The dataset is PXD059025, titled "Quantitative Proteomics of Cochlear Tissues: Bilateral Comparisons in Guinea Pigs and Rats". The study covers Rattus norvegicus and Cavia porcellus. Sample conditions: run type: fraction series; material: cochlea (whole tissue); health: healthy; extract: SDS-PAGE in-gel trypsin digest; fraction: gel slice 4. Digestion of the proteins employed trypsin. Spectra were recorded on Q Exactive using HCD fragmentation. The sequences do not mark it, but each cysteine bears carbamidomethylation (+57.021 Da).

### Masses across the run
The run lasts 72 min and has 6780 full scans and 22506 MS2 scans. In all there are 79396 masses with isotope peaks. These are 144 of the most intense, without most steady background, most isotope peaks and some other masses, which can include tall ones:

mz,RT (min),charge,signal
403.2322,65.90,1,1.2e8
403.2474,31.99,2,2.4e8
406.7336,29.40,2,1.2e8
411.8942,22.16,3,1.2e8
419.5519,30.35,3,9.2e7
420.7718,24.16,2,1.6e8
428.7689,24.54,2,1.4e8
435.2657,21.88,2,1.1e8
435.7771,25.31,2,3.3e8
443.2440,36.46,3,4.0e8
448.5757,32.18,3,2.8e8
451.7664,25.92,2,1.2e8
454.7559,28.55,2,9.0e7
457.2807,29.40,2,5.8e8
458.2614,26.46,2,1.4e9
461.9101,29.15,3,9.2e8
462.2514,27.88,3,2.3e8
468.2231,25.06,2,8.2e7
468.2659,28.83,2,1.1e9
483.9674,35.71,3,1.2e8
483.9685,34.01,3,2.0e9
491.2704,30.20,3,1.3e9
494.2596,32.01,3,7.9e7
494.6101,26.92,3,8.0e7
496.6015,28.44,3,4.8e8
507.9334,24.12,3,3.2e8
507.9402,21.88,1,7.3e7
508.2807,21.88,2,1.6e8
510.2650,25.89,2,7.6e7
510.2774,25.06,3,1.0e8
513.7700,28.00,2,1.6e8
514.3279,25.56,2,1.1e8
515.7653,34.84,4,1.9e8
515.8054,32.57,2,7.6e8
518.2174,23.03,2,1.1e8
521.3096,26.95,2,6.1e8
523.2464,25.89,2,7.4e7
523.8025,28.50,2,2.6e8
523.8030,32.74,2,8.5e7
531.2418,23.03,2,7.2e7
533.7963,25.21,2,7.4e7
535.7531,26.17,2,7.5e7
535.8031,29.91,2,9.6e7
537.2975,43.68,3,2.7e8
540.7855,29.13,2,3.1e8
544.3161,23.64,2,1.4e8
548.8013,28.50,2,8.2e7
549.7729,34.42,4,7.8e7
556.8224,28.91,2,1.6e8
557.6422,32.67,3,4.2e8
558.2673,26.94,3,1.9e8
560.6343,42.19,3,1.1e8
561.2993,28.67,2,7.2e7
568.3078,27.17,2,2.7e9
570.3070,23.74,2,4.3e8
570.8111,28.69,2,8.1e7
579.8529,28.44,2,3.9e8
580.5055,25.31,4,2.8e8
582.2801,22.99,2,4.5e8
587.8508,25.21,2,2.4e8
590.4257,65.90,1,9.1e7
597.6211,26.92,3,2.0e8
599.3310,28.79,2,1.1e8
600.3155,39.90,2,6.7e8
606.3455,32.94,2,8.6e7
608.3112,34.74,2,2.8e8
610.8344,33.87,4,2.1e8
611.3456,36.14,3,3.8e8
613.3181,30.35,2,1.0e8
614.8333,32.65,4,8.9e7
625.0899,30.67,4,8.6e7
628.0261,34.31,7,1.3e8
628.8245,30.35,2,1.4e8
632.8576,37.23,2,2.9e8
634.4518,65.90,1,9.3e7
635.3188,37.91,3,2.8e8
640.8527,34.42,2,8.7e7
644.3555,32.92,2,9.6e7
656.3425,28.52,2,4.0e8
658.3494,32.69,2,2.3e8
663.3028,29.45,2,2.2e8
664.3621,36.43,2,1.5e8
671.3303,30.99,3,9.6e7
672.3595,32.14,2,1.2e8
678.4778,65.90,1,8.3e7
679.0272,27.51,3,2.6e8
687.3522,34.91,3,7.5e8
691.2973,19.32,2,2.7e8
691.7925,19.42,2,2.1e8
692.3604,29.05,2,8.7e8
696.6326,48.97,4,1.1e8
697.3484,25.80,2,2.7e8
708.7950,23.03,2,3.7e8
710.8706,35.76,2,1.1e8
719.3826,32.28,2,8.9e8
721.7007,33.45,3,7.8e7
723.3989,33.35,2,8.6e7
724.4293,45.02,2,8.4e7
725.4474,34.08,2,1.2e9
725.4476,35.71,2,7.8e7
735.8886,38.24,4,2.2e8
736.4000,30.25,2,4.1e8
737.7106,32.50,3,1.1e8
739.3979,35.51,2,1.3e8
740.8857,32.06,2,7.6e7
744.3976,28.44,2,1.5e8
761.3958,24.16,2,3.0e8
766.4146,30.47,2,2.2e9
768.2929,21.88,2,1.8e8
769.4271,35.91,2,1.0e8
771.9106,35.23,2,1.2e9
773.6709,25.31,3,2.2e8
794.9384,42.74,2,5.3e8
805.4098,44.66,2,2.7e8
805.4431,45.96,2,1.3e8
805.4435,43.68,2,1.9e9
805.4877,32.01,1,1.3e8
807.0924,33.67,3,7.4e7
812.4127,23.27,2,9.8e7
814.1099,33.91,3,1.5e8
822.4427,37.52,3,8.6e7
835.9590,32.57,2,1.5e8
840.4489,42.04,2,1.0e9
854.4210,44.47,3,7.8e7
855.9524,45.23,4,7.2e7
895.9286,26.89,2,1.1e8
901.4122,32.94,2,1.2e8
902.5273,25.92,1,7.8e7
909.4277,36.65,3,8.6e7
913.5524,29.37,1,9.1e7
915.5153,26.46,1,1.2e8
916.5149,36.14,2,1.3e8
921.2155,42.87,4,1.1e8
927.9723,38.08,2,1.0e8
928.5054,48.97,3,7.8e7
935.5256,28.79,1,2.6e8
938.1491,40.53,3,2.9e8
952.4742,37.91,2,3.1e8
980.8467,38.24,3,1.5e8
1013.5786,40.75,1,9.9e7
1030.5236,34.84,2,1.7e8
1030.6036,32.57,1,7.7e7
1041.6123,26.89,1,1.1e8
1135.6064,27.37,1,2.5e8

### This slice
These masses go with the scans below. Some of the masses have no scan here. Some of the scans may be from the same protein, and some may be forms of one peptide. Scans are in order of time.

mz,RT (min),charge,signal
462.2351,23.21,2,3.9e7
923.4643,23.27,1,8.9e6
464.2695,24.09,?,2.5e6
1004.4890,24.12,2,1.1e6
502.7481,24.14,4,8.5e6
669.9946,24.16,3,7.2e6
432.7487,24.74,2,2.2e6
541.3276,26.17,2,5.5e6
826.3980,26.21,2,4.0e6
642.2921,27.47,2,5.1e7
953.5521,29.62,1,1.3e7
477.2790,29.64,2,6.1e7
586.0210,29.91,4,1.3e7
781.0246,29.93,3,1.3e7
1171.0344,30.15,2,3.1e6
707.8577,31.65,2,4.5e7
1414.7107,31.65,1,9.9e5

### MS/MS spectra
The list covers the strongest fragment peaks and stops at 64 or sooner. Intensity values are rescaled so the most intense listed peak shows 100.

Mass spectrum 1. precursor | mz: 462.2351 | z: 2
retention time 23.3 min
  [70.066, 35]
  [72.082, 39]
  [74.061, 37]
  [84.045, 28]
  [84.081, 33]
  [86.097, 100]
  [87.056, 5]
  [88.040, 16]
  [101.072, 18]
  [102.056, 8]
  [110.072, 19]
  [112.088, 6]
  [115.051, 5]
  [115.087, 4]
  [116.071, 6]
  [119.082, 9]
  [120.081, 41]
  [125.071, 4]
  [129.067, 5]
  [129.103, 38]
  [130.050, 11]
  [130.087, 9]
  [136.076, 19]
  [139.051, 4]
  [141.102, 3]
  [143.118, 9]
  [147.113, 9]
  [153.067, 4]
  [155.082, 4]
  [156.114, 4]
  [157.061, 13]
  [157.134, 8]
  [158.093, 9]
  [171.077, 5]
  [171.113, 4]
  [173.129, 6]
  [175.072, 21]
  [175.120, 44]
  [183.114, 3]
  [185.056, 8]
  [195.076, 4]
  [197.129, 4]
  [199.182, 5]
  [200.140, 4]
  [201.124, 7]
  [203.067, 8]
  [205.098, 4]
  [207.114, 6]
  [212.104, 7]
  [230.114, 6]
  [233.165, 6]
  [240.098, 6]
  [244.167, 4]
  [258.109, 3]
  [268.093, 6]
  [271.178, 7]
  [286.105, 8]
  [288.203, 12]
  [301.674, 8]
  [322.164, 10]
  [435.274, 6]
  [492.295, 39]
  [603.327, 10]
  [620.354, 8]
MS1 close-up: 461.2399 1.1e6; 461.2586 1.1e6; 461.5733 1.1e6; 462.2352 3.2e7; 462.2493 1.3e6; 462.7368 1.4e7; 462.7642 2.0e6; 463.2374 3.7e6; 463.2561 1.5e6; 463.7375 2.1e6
Candidate sequences:
1) DSTQGFLR (prob. 0.99)
Source protein: Transferrin-like domain-containing protein (Tf, H0UWJ0)
Annotated peaks:
175.120 → y1
288.203 → y2
435.274 → y3
492.295 → y4
620.354 → y5
203.067 → b2
158.093 → y1-NH3
271.178 → y2-NH3
603.327 → y5-NH3
185.056 → b2-H2O
286.105 → b3-H2O
88.040 → a1
175.072 → a2
205.098 → internal GF
212.104 → internal TQ-H2O
230.114 → internal TQ
74.061 → immonium T
84.045 → immonium Q-NH3
86.097 → immonium L/I
101.072 → immonium Q
112.088 → immonium R-NH3
120.081 → immonium F

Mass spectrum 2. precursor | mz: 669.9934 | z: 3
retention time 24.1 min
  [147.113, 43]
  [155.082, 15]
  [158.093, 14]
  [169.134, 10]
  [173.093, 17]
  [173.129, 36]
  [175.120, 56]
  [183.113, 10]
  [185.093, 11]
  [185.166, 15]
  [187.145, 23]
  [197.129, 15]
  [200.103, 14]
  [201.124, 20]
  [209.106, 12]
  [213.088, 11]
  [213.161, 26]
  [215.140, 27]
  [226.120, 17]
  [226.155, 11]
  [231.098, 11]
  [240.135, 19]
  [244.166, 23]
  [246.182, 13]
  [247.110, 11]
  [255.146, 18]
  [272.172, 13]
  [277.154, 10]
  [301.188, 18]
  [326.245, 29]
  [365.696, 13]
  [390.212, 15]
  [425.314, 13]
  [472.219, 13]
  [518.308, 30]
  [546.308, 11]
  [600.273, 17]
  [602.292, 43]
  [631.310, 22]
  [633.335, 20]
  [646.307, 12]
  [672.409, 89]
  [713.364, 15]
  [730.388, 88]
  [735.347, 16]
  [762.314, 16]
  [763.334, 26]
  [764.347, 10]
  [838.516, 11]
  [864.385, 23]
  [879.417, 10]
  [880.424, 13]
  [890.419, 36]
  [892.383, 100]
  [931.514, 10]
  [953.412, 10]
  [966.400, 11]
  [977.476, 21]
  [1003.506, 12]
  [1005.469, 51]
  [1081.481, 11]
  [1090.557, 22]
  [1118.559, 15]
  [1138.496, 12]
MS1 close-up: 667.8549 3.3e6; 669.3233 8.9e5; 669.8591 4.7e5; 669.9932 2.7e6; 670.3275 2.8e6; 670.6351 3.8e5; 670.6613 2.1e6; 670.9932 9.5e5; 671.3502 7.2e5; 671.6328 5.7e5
Candidate sequences:
1) AERDQYELLCPDNTRK (prob. 0.99)
Source protein: Transferrin-like domain-containing protein (Tf, H0UWJ0)
Annotated peaks:
147.113 → y1
518.308 → y4
633.335 → y5
730.388 → y6
365.696 → y6^2
890.419 → y7
1003.506 → y8
472.219 → b4
600.273 → b5
763.334 → b6
892.383 → b7
1005.469 → b8
1118.559 → b9
713.364 → y6-NH3
173.093 → a2
735.347 → a6
864.385 → a7
977.476 → a8
1090.557 → a9

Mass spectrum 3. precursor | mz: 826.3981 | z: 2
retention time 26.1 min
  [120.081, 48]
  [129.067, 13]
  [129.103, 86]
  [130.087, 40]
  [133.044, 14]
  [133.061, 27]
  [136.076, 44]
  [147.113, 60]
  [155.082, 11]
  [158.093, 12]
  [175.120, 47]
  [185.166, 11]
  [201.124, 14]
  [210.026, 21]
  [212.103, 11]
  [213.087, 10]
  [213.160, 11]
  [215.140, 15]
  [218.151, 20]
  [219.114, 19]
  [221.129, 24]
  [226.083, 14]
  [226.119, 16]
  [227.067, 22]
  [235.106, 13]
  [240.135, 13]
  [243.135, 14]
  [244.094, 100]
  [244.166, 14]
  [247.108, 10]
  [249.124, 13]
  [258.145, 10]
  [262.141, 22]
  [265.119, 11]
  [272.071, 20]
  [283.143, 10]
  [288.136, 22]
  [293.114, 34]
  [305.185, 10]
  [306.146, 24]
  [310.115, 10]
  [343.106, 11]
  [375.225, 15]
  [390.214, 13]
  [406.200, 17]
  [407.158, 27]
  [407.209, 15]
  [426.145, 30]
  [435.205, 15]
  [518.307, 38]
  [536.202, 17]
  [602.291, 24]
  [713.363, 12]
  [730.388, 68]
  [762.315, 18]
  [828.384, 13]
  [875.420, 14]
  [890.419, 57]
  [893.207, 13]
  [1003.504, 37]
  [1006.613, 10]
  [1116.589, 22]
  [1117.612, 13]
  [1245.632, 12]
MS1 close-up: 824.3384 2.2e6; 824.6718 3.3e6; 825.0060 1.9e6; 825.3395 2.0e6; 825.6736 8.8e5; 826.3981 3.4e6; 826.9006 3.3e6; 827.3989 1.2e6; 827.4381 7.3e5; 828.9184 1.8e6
Against scan 2, the neutral mass is about 356.18 Da lighter. Recurring here: scan 2's y1, y4, y6, y7 and y8. Shifted by that mass: that scan's b5 to 244.094 (b2 here), b6 to 407.158 (b3 here), b7 to 536.202 (b4 here).
Candidate sequences:
1) DQYELLCPDNTRK (prob. 0.99)
Source protein: Transferrin-like domain-containing protein (Tf, H0UWJ0)
Annotated peaks:
147.113 → y1
518.307 → y4
730.388 → y6
890.419 → y7
1003.504 → y8
1116.589 → y9
1245.632 → y10
244.094 → b2
407.158 → b3
536.202 → b4
129.103 → y1-H2O
130.087 → y1-NH3
713.363 → y6-NH3
226.083 → b2-H2O
227.067 → b2-NH3
406.200 → internal YEL
133.044 → immonium C(cam)
136.076 → immonium Y

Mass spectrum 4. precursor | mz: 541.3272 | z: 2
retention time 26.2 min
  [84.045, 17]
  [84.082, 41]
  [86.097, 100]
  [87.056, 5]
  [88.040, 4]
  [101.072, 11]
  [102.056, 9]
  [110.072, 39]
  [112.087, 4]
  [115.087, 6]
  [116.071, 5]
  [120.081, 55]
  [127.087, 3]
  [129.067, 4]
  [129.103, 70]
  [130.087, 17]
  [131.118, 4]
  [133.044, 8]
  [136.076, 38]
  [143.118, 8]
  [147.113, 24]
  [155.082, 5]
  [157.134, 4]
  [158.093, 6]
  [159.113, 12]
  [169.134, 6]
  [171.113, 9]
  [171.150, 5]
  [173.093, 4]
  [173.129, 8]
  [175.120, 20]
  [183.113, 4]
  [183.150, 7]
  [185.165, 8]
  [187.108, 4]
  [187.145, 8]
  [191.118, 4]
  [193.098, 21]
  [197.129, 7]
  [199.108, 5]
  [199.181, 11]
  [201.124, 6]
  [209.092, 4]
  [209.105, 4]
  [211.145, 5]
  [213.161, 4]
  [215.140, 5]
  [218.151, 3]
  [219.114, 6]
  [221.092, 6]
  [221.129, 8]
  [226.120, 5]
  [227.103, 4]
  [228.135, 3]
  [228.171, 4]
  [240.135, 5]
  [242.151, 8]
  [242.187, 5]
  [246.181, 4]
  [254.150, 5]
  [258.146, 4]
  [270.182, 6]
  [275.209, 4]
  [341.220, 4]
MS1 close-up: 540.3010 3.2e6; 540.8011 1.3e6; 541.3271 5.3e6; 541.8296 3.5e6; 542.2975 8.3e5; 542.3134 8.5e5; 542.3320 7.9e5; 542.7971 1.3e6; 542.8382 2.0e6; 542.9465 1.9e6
Candidate sequences:
1) GYFAVAVVKK (prob. 0.90)
Source protein: Transferrin-like domain-containing protein (Tf, H0UWJ0)
Annotated peaks:
147.113 → y1
275.209 → y2
221.092 → b2
129.103 → y1-H2O
130.087 → y1-NH3
193.098 → a2
242.151 → internal AVA
270.182 → internal VAV
341.220 → internal AVAV
84.082 → immonium K-NH3
120.081 → immonium F
136.076 → immonium Y

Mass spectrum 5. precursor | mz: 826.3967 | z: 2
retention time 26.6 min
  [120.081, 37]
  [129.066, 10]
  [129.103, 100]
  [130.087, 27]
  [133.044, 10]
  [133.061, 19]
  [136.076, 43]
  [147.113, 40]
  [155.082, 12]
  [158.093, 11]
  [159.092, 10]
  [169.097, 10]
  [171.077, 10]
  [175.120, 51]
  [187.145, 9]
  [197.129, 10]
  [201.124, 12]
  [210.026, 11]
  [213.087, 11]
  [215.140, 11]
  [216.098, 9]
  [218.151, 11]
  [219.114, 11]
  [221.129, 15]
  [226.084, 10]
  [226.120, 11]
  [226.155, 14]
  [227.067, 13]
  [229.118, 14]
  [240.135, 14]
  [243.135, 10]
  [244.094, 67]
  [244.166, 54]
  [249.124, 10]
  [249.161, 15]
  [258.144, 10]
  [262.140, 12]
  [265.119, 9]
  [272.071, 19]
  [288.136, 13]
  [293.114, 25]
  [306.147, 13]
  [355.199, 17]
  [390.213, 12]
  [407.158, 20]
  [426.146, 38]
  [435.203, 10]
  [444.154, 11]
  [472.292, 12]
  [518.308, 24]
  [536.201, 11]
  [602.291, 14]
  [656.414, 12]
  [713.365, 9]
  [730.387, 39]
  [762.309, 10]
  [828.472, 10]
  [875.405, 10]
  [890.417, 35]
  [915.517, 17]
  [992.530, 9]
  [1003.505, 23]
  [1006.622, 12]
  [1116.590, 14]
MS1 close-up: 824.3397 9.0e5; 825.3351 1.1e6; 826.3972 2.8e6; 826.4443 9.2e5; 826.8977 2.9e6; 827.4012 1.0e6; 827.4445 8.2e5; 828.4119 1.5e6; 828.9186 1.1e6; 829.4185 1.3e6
Same precursor as scan 3 and at about the same time. Shared peaks include scan 3's b3, b4, y1, y4, y6, y7, y8 and y9.
Candidate sequences:
1) DQYELLCPDNTRK (prob. 0.99)
Source protein: Transferrin-like domain-containing protein (Tf, H0UWJ0)
Annotated peaks:
147.113 → y1
518.308 → y4
730.387 → y6
890.417 → y7
1003.505 → y8
1116.590 → y9
244.094 → b2
407.158 → b3
536.201 → b4
129.103 → y1-H2O
130.087 → y1-NH3
713.365 → y6-NH3
226.084 → b2-H2O
227.067 → b2-NH3
216.098 → a2
133.044 → immonium C(cam)
136.076 → immonium Y

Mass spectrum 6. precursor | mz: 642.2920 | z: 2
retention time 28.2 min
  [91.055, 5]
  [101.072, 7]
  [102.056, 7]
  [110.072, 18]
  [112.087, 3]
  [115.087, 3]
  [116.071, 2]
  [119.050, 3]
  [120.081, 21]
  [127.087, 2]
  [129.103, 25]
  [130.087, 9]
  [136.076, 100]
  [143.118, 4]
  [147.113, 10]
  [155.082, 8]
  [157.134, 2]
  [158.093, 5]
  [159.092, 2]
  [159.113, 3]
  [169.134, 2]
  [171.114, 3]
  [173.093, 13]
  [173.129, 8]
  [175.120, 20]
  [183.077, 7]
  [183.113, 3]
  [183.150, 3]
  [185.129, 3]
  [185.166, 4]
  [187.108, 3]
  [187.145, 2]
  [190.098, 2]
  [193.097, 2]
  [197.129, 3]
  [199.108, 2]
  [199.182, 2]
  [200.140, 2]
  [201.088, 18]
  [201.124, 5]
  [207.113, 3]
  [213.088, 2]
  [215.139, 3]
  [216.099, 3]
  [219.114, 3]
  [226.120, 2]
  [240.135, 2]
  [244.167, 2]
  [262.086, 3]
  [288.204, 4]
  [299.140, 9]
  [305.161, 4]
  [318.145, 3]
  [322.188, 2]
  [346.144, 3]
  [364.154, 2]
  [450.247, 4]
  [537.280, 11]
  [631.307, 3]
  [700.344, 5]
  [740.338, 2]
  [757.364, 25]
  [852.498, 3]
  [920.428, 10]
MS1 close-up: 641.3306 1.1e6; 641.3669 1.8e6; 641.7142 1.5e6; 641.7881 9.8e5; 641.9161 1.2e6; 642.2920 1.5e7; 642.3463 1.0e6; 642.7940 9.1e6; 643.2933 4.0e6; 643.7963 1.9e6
Candidate sequences:
1) EAYYGYSGAFR (prob. 0.99)
Source protein: Transferrin-like domain-containing protein (Tf, H0UWJ0)
Annotated peaks:
175.120 → y1
322.188 → y2
450.247 → y4
537.280 → y5
700.344 → y6
757.364 → y7
920.428 → y8
201.088 → b2
364.154 → b3
158.093 → y1-NH3
305.161 → y2-NH3
740.338 → y7-NH3
183.077 → b2-H2O
346.144 → b3-H2O
102.056 → a1
173.093 → a2
216.099 → internal SGA
219.114 → internal AF
112.087 → immonium R-NH3
120.081 → immonium F
136.076 → immonium Y

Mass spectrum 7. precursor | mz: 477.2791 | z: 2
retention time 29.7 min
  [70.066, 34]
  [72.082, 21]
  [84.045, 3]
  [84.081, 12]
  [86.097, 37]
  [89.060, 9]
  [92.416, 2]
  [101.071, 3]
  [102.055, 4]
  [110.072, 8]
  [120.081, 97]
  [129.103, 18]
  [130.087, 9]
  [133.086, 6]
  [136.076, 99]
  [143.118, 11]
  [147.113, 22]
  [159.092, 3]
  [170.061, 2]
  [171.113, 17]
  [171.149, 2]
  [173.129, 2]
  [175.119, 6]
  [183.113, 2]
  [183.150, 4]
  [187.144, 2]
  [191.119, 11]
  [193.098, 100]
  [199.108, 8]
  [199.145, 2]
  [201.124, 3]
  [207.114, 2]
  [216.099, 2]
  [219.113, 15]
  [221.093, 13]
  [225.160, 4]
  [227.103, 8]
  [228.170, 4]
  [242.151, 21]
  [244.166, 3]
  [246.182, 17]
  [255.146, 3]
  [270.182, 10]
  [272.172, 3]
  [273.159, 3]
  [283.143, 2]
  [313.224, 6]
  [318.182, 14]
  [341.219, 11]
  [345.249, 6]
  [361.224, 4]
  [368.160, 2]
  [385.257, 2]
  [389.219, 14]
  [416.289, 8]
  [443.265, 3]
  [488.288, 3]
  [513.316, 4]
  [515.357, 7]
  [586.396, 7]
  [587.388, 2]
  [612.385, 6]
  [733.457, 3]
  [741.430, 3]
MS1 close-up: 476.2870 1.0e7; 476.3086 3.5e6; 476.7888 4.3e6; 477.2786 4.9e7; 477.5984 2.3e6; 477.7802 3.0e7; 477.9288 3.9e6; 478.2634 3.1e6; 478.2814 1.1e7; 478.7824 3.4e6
Candidate sequences:
1) GYFAVAVVK (prob. 0.99)
Source protein: Transferrin-like domain-containing protein (Tf, H0UWJ0)
Annotated peaks:
147.113 → y1
246.182 → y2
345.249 → y3
416.289 → y4
515.357 → y5
586.396 → y6
733.457 → y7
221.093 → b2
368.160 → b3
129.103 → y1-H2O
130.087 → y1-NH3
228.170 → y2-H2O
193.098 → a2
143.118 → internal AV-CO
171.113 → internal AV
171.149 → internal VV-CO
191.119 → internal FA-CO
199.145 → internal VV
219.113 → internal FA
242.151 → internal AVA
270.182 → internal VAV
318.182 → internal FAV
341.219 → internal AVAV
389.219 → internal FAVA
72.082 → immonium V
84.081 → immonium K-NH3
120.081 → immonium F
136.076 → immonium Y

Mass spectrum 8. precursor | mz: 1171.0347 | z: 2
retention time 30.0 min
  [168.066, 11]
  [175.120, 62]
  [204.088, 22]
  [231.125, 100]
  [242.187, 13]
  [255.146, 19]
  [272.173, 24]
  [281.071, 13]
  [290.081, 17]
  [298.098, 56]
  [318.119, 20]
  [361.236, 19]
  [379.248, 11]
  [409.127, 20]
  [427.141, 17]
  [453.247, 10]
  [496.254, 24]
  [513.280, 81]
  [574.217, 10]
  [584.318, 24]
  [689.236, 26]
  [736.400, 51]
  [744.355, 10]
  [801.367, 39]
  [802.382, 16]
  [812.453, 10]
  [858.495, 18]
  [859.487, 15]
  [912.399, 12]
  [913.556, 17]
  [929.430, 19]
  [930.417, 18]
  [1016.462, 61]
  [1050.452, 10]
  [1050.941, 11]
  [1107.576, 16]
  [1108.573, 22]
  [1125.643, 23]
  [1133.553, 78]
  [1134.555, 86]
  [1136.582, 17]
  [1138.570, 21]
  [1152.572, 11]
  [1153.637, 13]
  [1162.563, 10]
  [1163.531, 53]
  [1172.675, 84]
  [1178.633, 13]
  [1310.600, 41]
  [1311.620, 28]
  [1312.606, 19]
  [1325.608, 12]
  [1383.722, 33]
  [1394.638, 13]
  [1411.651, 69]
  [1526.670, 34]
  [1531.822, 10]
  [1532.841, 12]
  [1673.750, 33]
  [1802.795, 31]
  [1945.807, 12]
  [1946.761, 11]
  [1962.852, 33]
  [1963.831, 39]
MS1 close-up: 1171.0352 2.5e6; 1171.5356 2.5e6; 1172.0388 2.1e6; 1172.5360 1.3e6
Candidate sequences:
1) IKHCEFDTFFSQGCAPGSPR (prob. 0.99)
Source protein: Transferrin-like domain-containing protein (Tf, H0UWJ0)
Annotated peaks:
175.120 → y1
272.173 → y2
513.280 → y5
584.318 → y6
744.355 → y7
801.367 → y8
929.430 → y9
1016.462 → y10
1163.531 → y11
1310.600 → y12
1411.651 → y13
1526.670 → y14
1673.750 → y15
1802.795 → y16
1050.452 → y18^2
242.187 → b2
379.248 → b3
930.417 → b7
1325.608 → b10
255.146 → y2-NH3
496.254 → y5-NH3
1945.807 → y17-NH3
361.236 → b3-H2O
912.399 → b7-H2O
1394.638 → b11-H2O
290.081 → internal CE
298.098 → internal HC
409.127 → internal HCE-H2O
427.141 → internal HCE

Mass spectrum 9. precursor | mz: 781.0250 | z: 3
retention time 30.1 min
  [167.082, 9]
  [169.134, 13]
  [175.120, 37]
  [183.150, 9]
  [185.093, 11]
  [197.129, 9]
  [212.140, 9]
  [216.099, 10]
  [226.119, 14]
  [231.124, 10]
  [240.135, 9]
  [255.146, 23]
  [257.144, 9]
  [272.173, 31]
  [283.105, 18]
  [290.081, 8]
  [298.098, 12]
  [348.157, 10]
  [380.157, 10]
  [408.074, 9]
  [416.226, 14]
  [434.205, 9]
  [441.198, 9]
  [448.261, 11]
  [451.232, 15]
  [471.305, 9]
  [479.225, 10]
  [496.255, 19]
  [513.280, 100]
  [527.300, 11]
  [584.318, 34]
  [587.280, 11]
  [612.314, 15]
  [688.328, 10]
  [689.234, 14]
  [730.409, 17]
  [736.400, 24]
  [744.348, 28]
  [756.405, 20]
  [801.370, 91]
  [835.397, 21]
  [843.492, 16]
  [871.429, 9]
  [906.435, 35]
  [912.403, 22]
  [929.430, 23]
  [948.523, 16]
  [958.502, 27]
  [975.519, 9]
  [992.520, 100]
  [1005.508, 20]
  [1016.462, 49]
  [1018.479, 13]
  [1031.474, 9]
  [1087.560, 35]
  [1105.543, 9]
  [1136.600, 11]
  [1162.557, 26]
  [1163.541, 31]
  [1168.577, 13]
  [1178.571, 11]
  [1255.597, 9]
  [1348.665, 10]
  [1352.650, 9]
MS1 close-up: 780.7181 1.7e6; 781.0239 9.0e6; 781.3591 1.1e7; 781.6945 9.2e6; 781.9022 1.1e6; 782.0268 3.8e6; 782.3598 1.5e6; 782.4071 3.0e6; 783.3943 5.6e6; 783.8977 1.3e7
Same neutral mass as scan 8, at another charge and at about the same time. Shared peaks include that scan's y2, y5, y6, y7, y8, y9, y10 and y11.
Candidate sequences:
1) IKHCEFDTFFSQGCAPGSPR (prob. 0.99)
Source protein: Transferrin-like domain-containing protein (Tf, H0UWJ0)
Annotated peaks:
175.120 → y1
272.173 → y2
416.226 → y4
513.280 → y5
257.144 → y5^2
584.318 → y6
744.348 → y7
801.370 → y8
929.430 → y9
1016.462 → y10
1163.541 → y11
1031.474 → b8
255.146 → y2-NH3
496.255 → y5-NH3
912.403 → b7-H2O
167.082 → internal SP-H2O
185.093 → internal SP
216.099 → internal SQ
226.119 → internal APG
290.081 → internal CE
298.098 → internal HC

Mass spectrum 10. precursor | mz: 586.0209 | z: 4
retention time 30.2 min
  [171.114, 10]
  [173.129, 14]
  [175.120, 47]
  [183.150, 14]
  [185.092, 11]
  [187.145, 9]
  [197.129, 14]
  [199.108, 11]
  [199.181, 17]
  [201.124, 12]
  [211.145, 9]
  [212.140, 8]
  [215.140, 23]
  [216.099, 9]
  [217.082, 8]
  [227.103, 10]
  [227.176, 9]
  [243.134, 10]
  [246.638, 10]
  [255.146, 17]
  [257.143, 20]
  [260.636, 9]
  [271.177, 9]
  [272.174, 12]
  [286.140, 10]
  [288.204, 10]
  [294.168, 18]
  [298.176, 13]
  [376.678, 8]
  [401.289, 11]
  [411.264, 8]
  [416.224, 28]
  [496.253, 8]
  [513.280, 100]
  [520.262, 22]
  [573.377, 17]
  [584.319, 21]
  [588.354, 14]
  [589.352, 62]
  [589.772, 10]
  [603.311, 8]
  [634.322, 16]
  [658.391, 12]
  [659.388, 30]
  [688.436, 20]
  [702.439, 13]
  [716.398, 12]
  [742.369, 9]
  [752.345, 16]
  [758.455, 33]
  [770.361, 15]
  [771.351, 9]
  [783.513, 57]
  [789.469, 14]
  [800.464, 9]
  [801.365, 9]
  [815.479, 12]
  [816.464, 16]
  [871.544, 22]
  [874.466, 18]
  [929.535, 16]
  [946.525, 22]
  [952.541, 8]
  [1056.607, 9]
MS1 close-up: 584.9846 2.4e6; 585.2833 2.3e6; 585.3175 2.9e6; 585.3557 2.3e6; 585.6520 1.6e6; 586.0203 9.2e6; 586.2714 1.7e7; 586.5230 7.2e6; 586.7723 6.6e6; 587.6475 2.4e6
Same neutral mass as scan 8, in a different charge state and at about the same time. The peaks in common include that scan's y1, y2, y5, y6 and y8.
Candidate sequences:
1) IKHCEFDTFFSQGCAPGSPR (prob. 0.90)
Source protein: Transferrin-like domain-containing protein (Tf, H0UWJ0)
Annotated peaks:
175.120 → y1
272.174 → y2
416.224 → y4
513.280 → y5
257.143 → y5^2
584.319 → y6
801.365 → y8
589.772 → b9^2
255.146 → y2-NH3
496.253 → y5-NH3
Looks chimeric with: SPILVATAVAAR, charge 2, m/z 584.86; its peaks: b2 185.092, b3 298.176, b4 411.264, y7 659.388, y8 758.455, y9 871.544

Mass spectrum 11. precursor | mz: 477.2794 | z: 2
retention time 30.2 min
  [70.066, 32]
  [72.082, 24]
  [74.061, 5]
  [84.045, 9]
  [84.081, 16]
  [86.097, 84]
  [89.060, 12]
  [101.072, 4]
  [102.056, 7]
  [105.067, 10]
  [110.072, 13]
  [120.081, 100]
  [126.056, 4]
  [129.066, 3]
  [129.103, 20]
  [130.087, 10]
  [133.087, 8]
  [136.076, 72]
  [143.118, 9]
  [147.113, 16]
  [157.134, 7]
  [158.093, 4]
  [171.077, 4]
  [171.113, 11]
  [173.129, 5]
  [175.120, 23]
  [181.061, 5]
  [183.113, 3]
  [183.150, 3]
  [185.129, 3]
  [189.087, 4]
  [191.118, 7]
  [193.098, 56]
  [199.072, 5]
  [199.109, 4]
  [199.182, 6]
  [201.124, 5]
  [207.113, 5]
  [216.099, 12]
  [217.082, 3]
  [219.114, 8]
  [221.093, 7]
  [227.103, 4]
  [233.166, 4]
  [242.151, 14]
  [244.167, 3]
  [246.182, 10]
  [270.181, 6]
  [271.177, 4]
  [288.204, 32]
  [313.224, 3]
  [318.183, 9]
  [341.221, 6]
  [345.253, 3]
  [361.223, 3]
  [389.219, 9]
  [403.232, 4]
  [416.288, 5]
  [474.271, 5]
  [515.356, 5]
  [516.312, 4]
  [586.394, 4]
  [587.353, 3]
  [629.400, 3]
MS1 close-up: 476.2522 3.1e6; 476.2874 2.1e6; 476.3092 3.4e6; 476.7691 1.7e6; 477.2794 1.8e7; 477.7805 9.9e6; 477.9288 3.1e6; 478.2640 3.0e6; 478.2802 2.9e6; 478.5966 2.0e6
The same precursor as scan 7. Shared peaks include that scan's b2, y1, y2, y3, y4, y5 and y6.
Candidate sequences:
1) GYFAVAVVK (prob. 0.99)
Source protein: Transferrin-like domain-containing protein (Tf, H0UWJ0)
Annotated peaks:
147.113 → y1
246.182 → y2
345.253 → y3
416.288 → y4
515.356 → y5
586.394 → y6
221.093 → b2
129.103 → y1-H2O
130.087 → y1-NH3
193.098 → a2
242.151 → internal AVA
270.181 → internal VAV
318.183 → internal FAV
341.221 → internal AVAV
389.219 → internal FAVA
72.082 → immonium V
84.081 → immonium K-NH3
120.081 → immonium F
136.076 → immonium Y

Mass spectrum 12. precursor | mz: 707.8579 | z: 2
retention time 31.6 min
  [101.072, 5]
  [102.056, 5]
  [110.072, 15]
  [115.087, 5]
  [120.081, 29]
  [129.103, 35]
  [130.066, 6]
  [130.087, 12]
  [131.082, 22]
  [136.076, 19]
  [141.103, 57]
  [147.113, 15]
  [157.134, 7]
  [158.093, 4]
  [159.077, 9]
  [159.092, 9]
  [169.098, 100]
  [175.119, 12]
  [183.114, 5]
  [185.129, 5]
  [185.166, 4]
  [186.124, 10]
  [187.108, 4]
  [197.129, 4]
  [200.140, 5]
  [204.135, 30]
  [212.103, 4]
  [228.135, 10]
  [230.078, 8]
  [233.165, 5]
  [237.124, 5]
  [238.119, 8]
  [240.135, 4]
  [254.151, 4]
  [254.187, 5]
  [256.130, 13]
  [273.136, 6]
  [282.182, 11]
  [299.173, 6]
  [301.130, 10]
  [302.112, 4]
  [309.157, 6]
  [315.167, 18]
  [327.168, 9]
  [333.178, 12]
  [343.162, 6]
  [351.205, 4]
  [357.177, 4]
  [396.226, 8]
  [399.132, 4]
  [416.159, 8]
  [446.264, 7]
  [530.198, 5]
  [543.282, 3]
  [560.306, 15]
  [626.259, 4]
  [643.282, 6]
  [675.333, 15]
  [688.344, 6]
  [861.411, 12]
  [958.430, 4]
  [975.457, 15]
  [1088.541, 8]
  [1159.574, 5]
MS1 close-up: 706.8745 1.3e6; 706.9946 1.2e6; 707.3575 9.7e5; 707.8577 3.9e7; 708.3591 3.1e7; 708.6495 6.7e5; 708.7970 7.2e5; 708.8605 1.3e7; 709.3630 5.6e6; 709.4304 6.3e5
Candidate sequences:
1) SAPAINWDNLEGK (prob. 0.99)
Source protein: Transferrin-like domain-containing protein (Tf, H0UWJ0)
Annotated peaks:
147.113 → y1
204.135 → y2
333.178 → y3
446.264 → y4
560.306 → y5
675.333 → y6
861.411 → y7
975.457 → y8
1088.541 → y9
1159.574 → y10
159.077 → b2
256.130 → b3
327.168 → b4
129.103 → y1-H2O
130.087 → y1-NH3
186.124 → y2-H2O
187.108 → y2-NH3
315.167 → y3-H2O
543.282 → y5-NH3
958.430 → y8-NH3
238.119 → b3-H2O
309.157 → b4-H2O
131.082 → a2
228.135 → a3
299.173 → a4
240.135 → internal APA
282.182 → internal PAI
343.162 → internal DNL
357.177 → internal NLE
396.226 → internal PAIN
416.159 → internal NWD
530.198 → internal NWDN
102.056 → immonium E
159.092 → immonium W

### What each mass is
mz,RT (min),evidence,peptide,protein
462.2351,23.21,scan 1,DSTQGFLR,Transferrin-like domain-containing protein (H0UWJ0)
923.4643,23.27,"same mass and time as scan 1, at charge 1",DSTQGFLR,Transferrin-like domain-containing protein (H0UWJ0)
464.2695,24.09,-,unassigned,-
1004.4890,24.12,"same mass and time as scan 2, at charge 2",AERDQYELLCPDNTRK,Transferrin-like domain-containing protein (H0UWJ0)
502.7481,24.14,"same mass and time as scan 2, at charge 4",AERDQYELLCPDNTRK,Transferrin-like domain-containing protein (H0UWJ0)
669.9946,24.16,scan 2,AERDQYELLCPDNTRK,Transferrin-like domain-containing protein (H0UWJ0)
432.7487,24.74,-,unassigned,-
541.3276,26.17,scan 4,GYFAVAVVKK,Transferrin-like domain-containing protein (H0UWJ0)
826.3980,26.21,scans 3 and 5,DQYELLCPDNTRK,Transferrin-like domain-containing protein (H0UWJ0)
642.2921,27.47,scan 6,EAYYGYSGAFR,Transferrin-like domain-containing protein (H0UWJ0)
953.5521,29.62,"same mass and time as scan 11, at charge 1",GYFAVAVVK,Transferrin-like domain-containing protein (H0UWJ0)
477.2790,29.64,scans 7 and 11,GYFAVAVVK,Transferrin-like domain-containing protein (H0UWJ0)
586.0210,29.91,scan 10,IKHCEFDTFFSQGCAPGSPR,Transferrin-like domain-containing protein (H0UWJ0)
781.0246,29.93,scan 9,IKHCEFDTFFSQGCAPGSPR,Transferrin-like domain-containing protein (H0UWJ0)
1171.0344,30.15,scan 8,IKHCEFDTFFSQGCAPGSPR,Transferrin-like domain-containing protein (H0UWJ0)
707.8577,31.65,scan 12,SAPAINWDNLEGK,Transferrin-like domain-containing protein (H0UWJ0)
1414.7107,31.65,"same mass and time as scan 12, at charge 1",SAPAINWDNLEGK,Transferrin-like domain-containing protein (H0UWJ0)

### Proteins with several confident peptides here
- Scans 1, 2, 3, 4, 5, 6, 7, 8, 9, 10, 11 and 12: 8 peptides of Transferrin-like domain-containing protein (Tf, H0UWJ0). These scans cover residues 237-252, 316-323, 444-466, 490-509 and 529-539 of its 696 residues.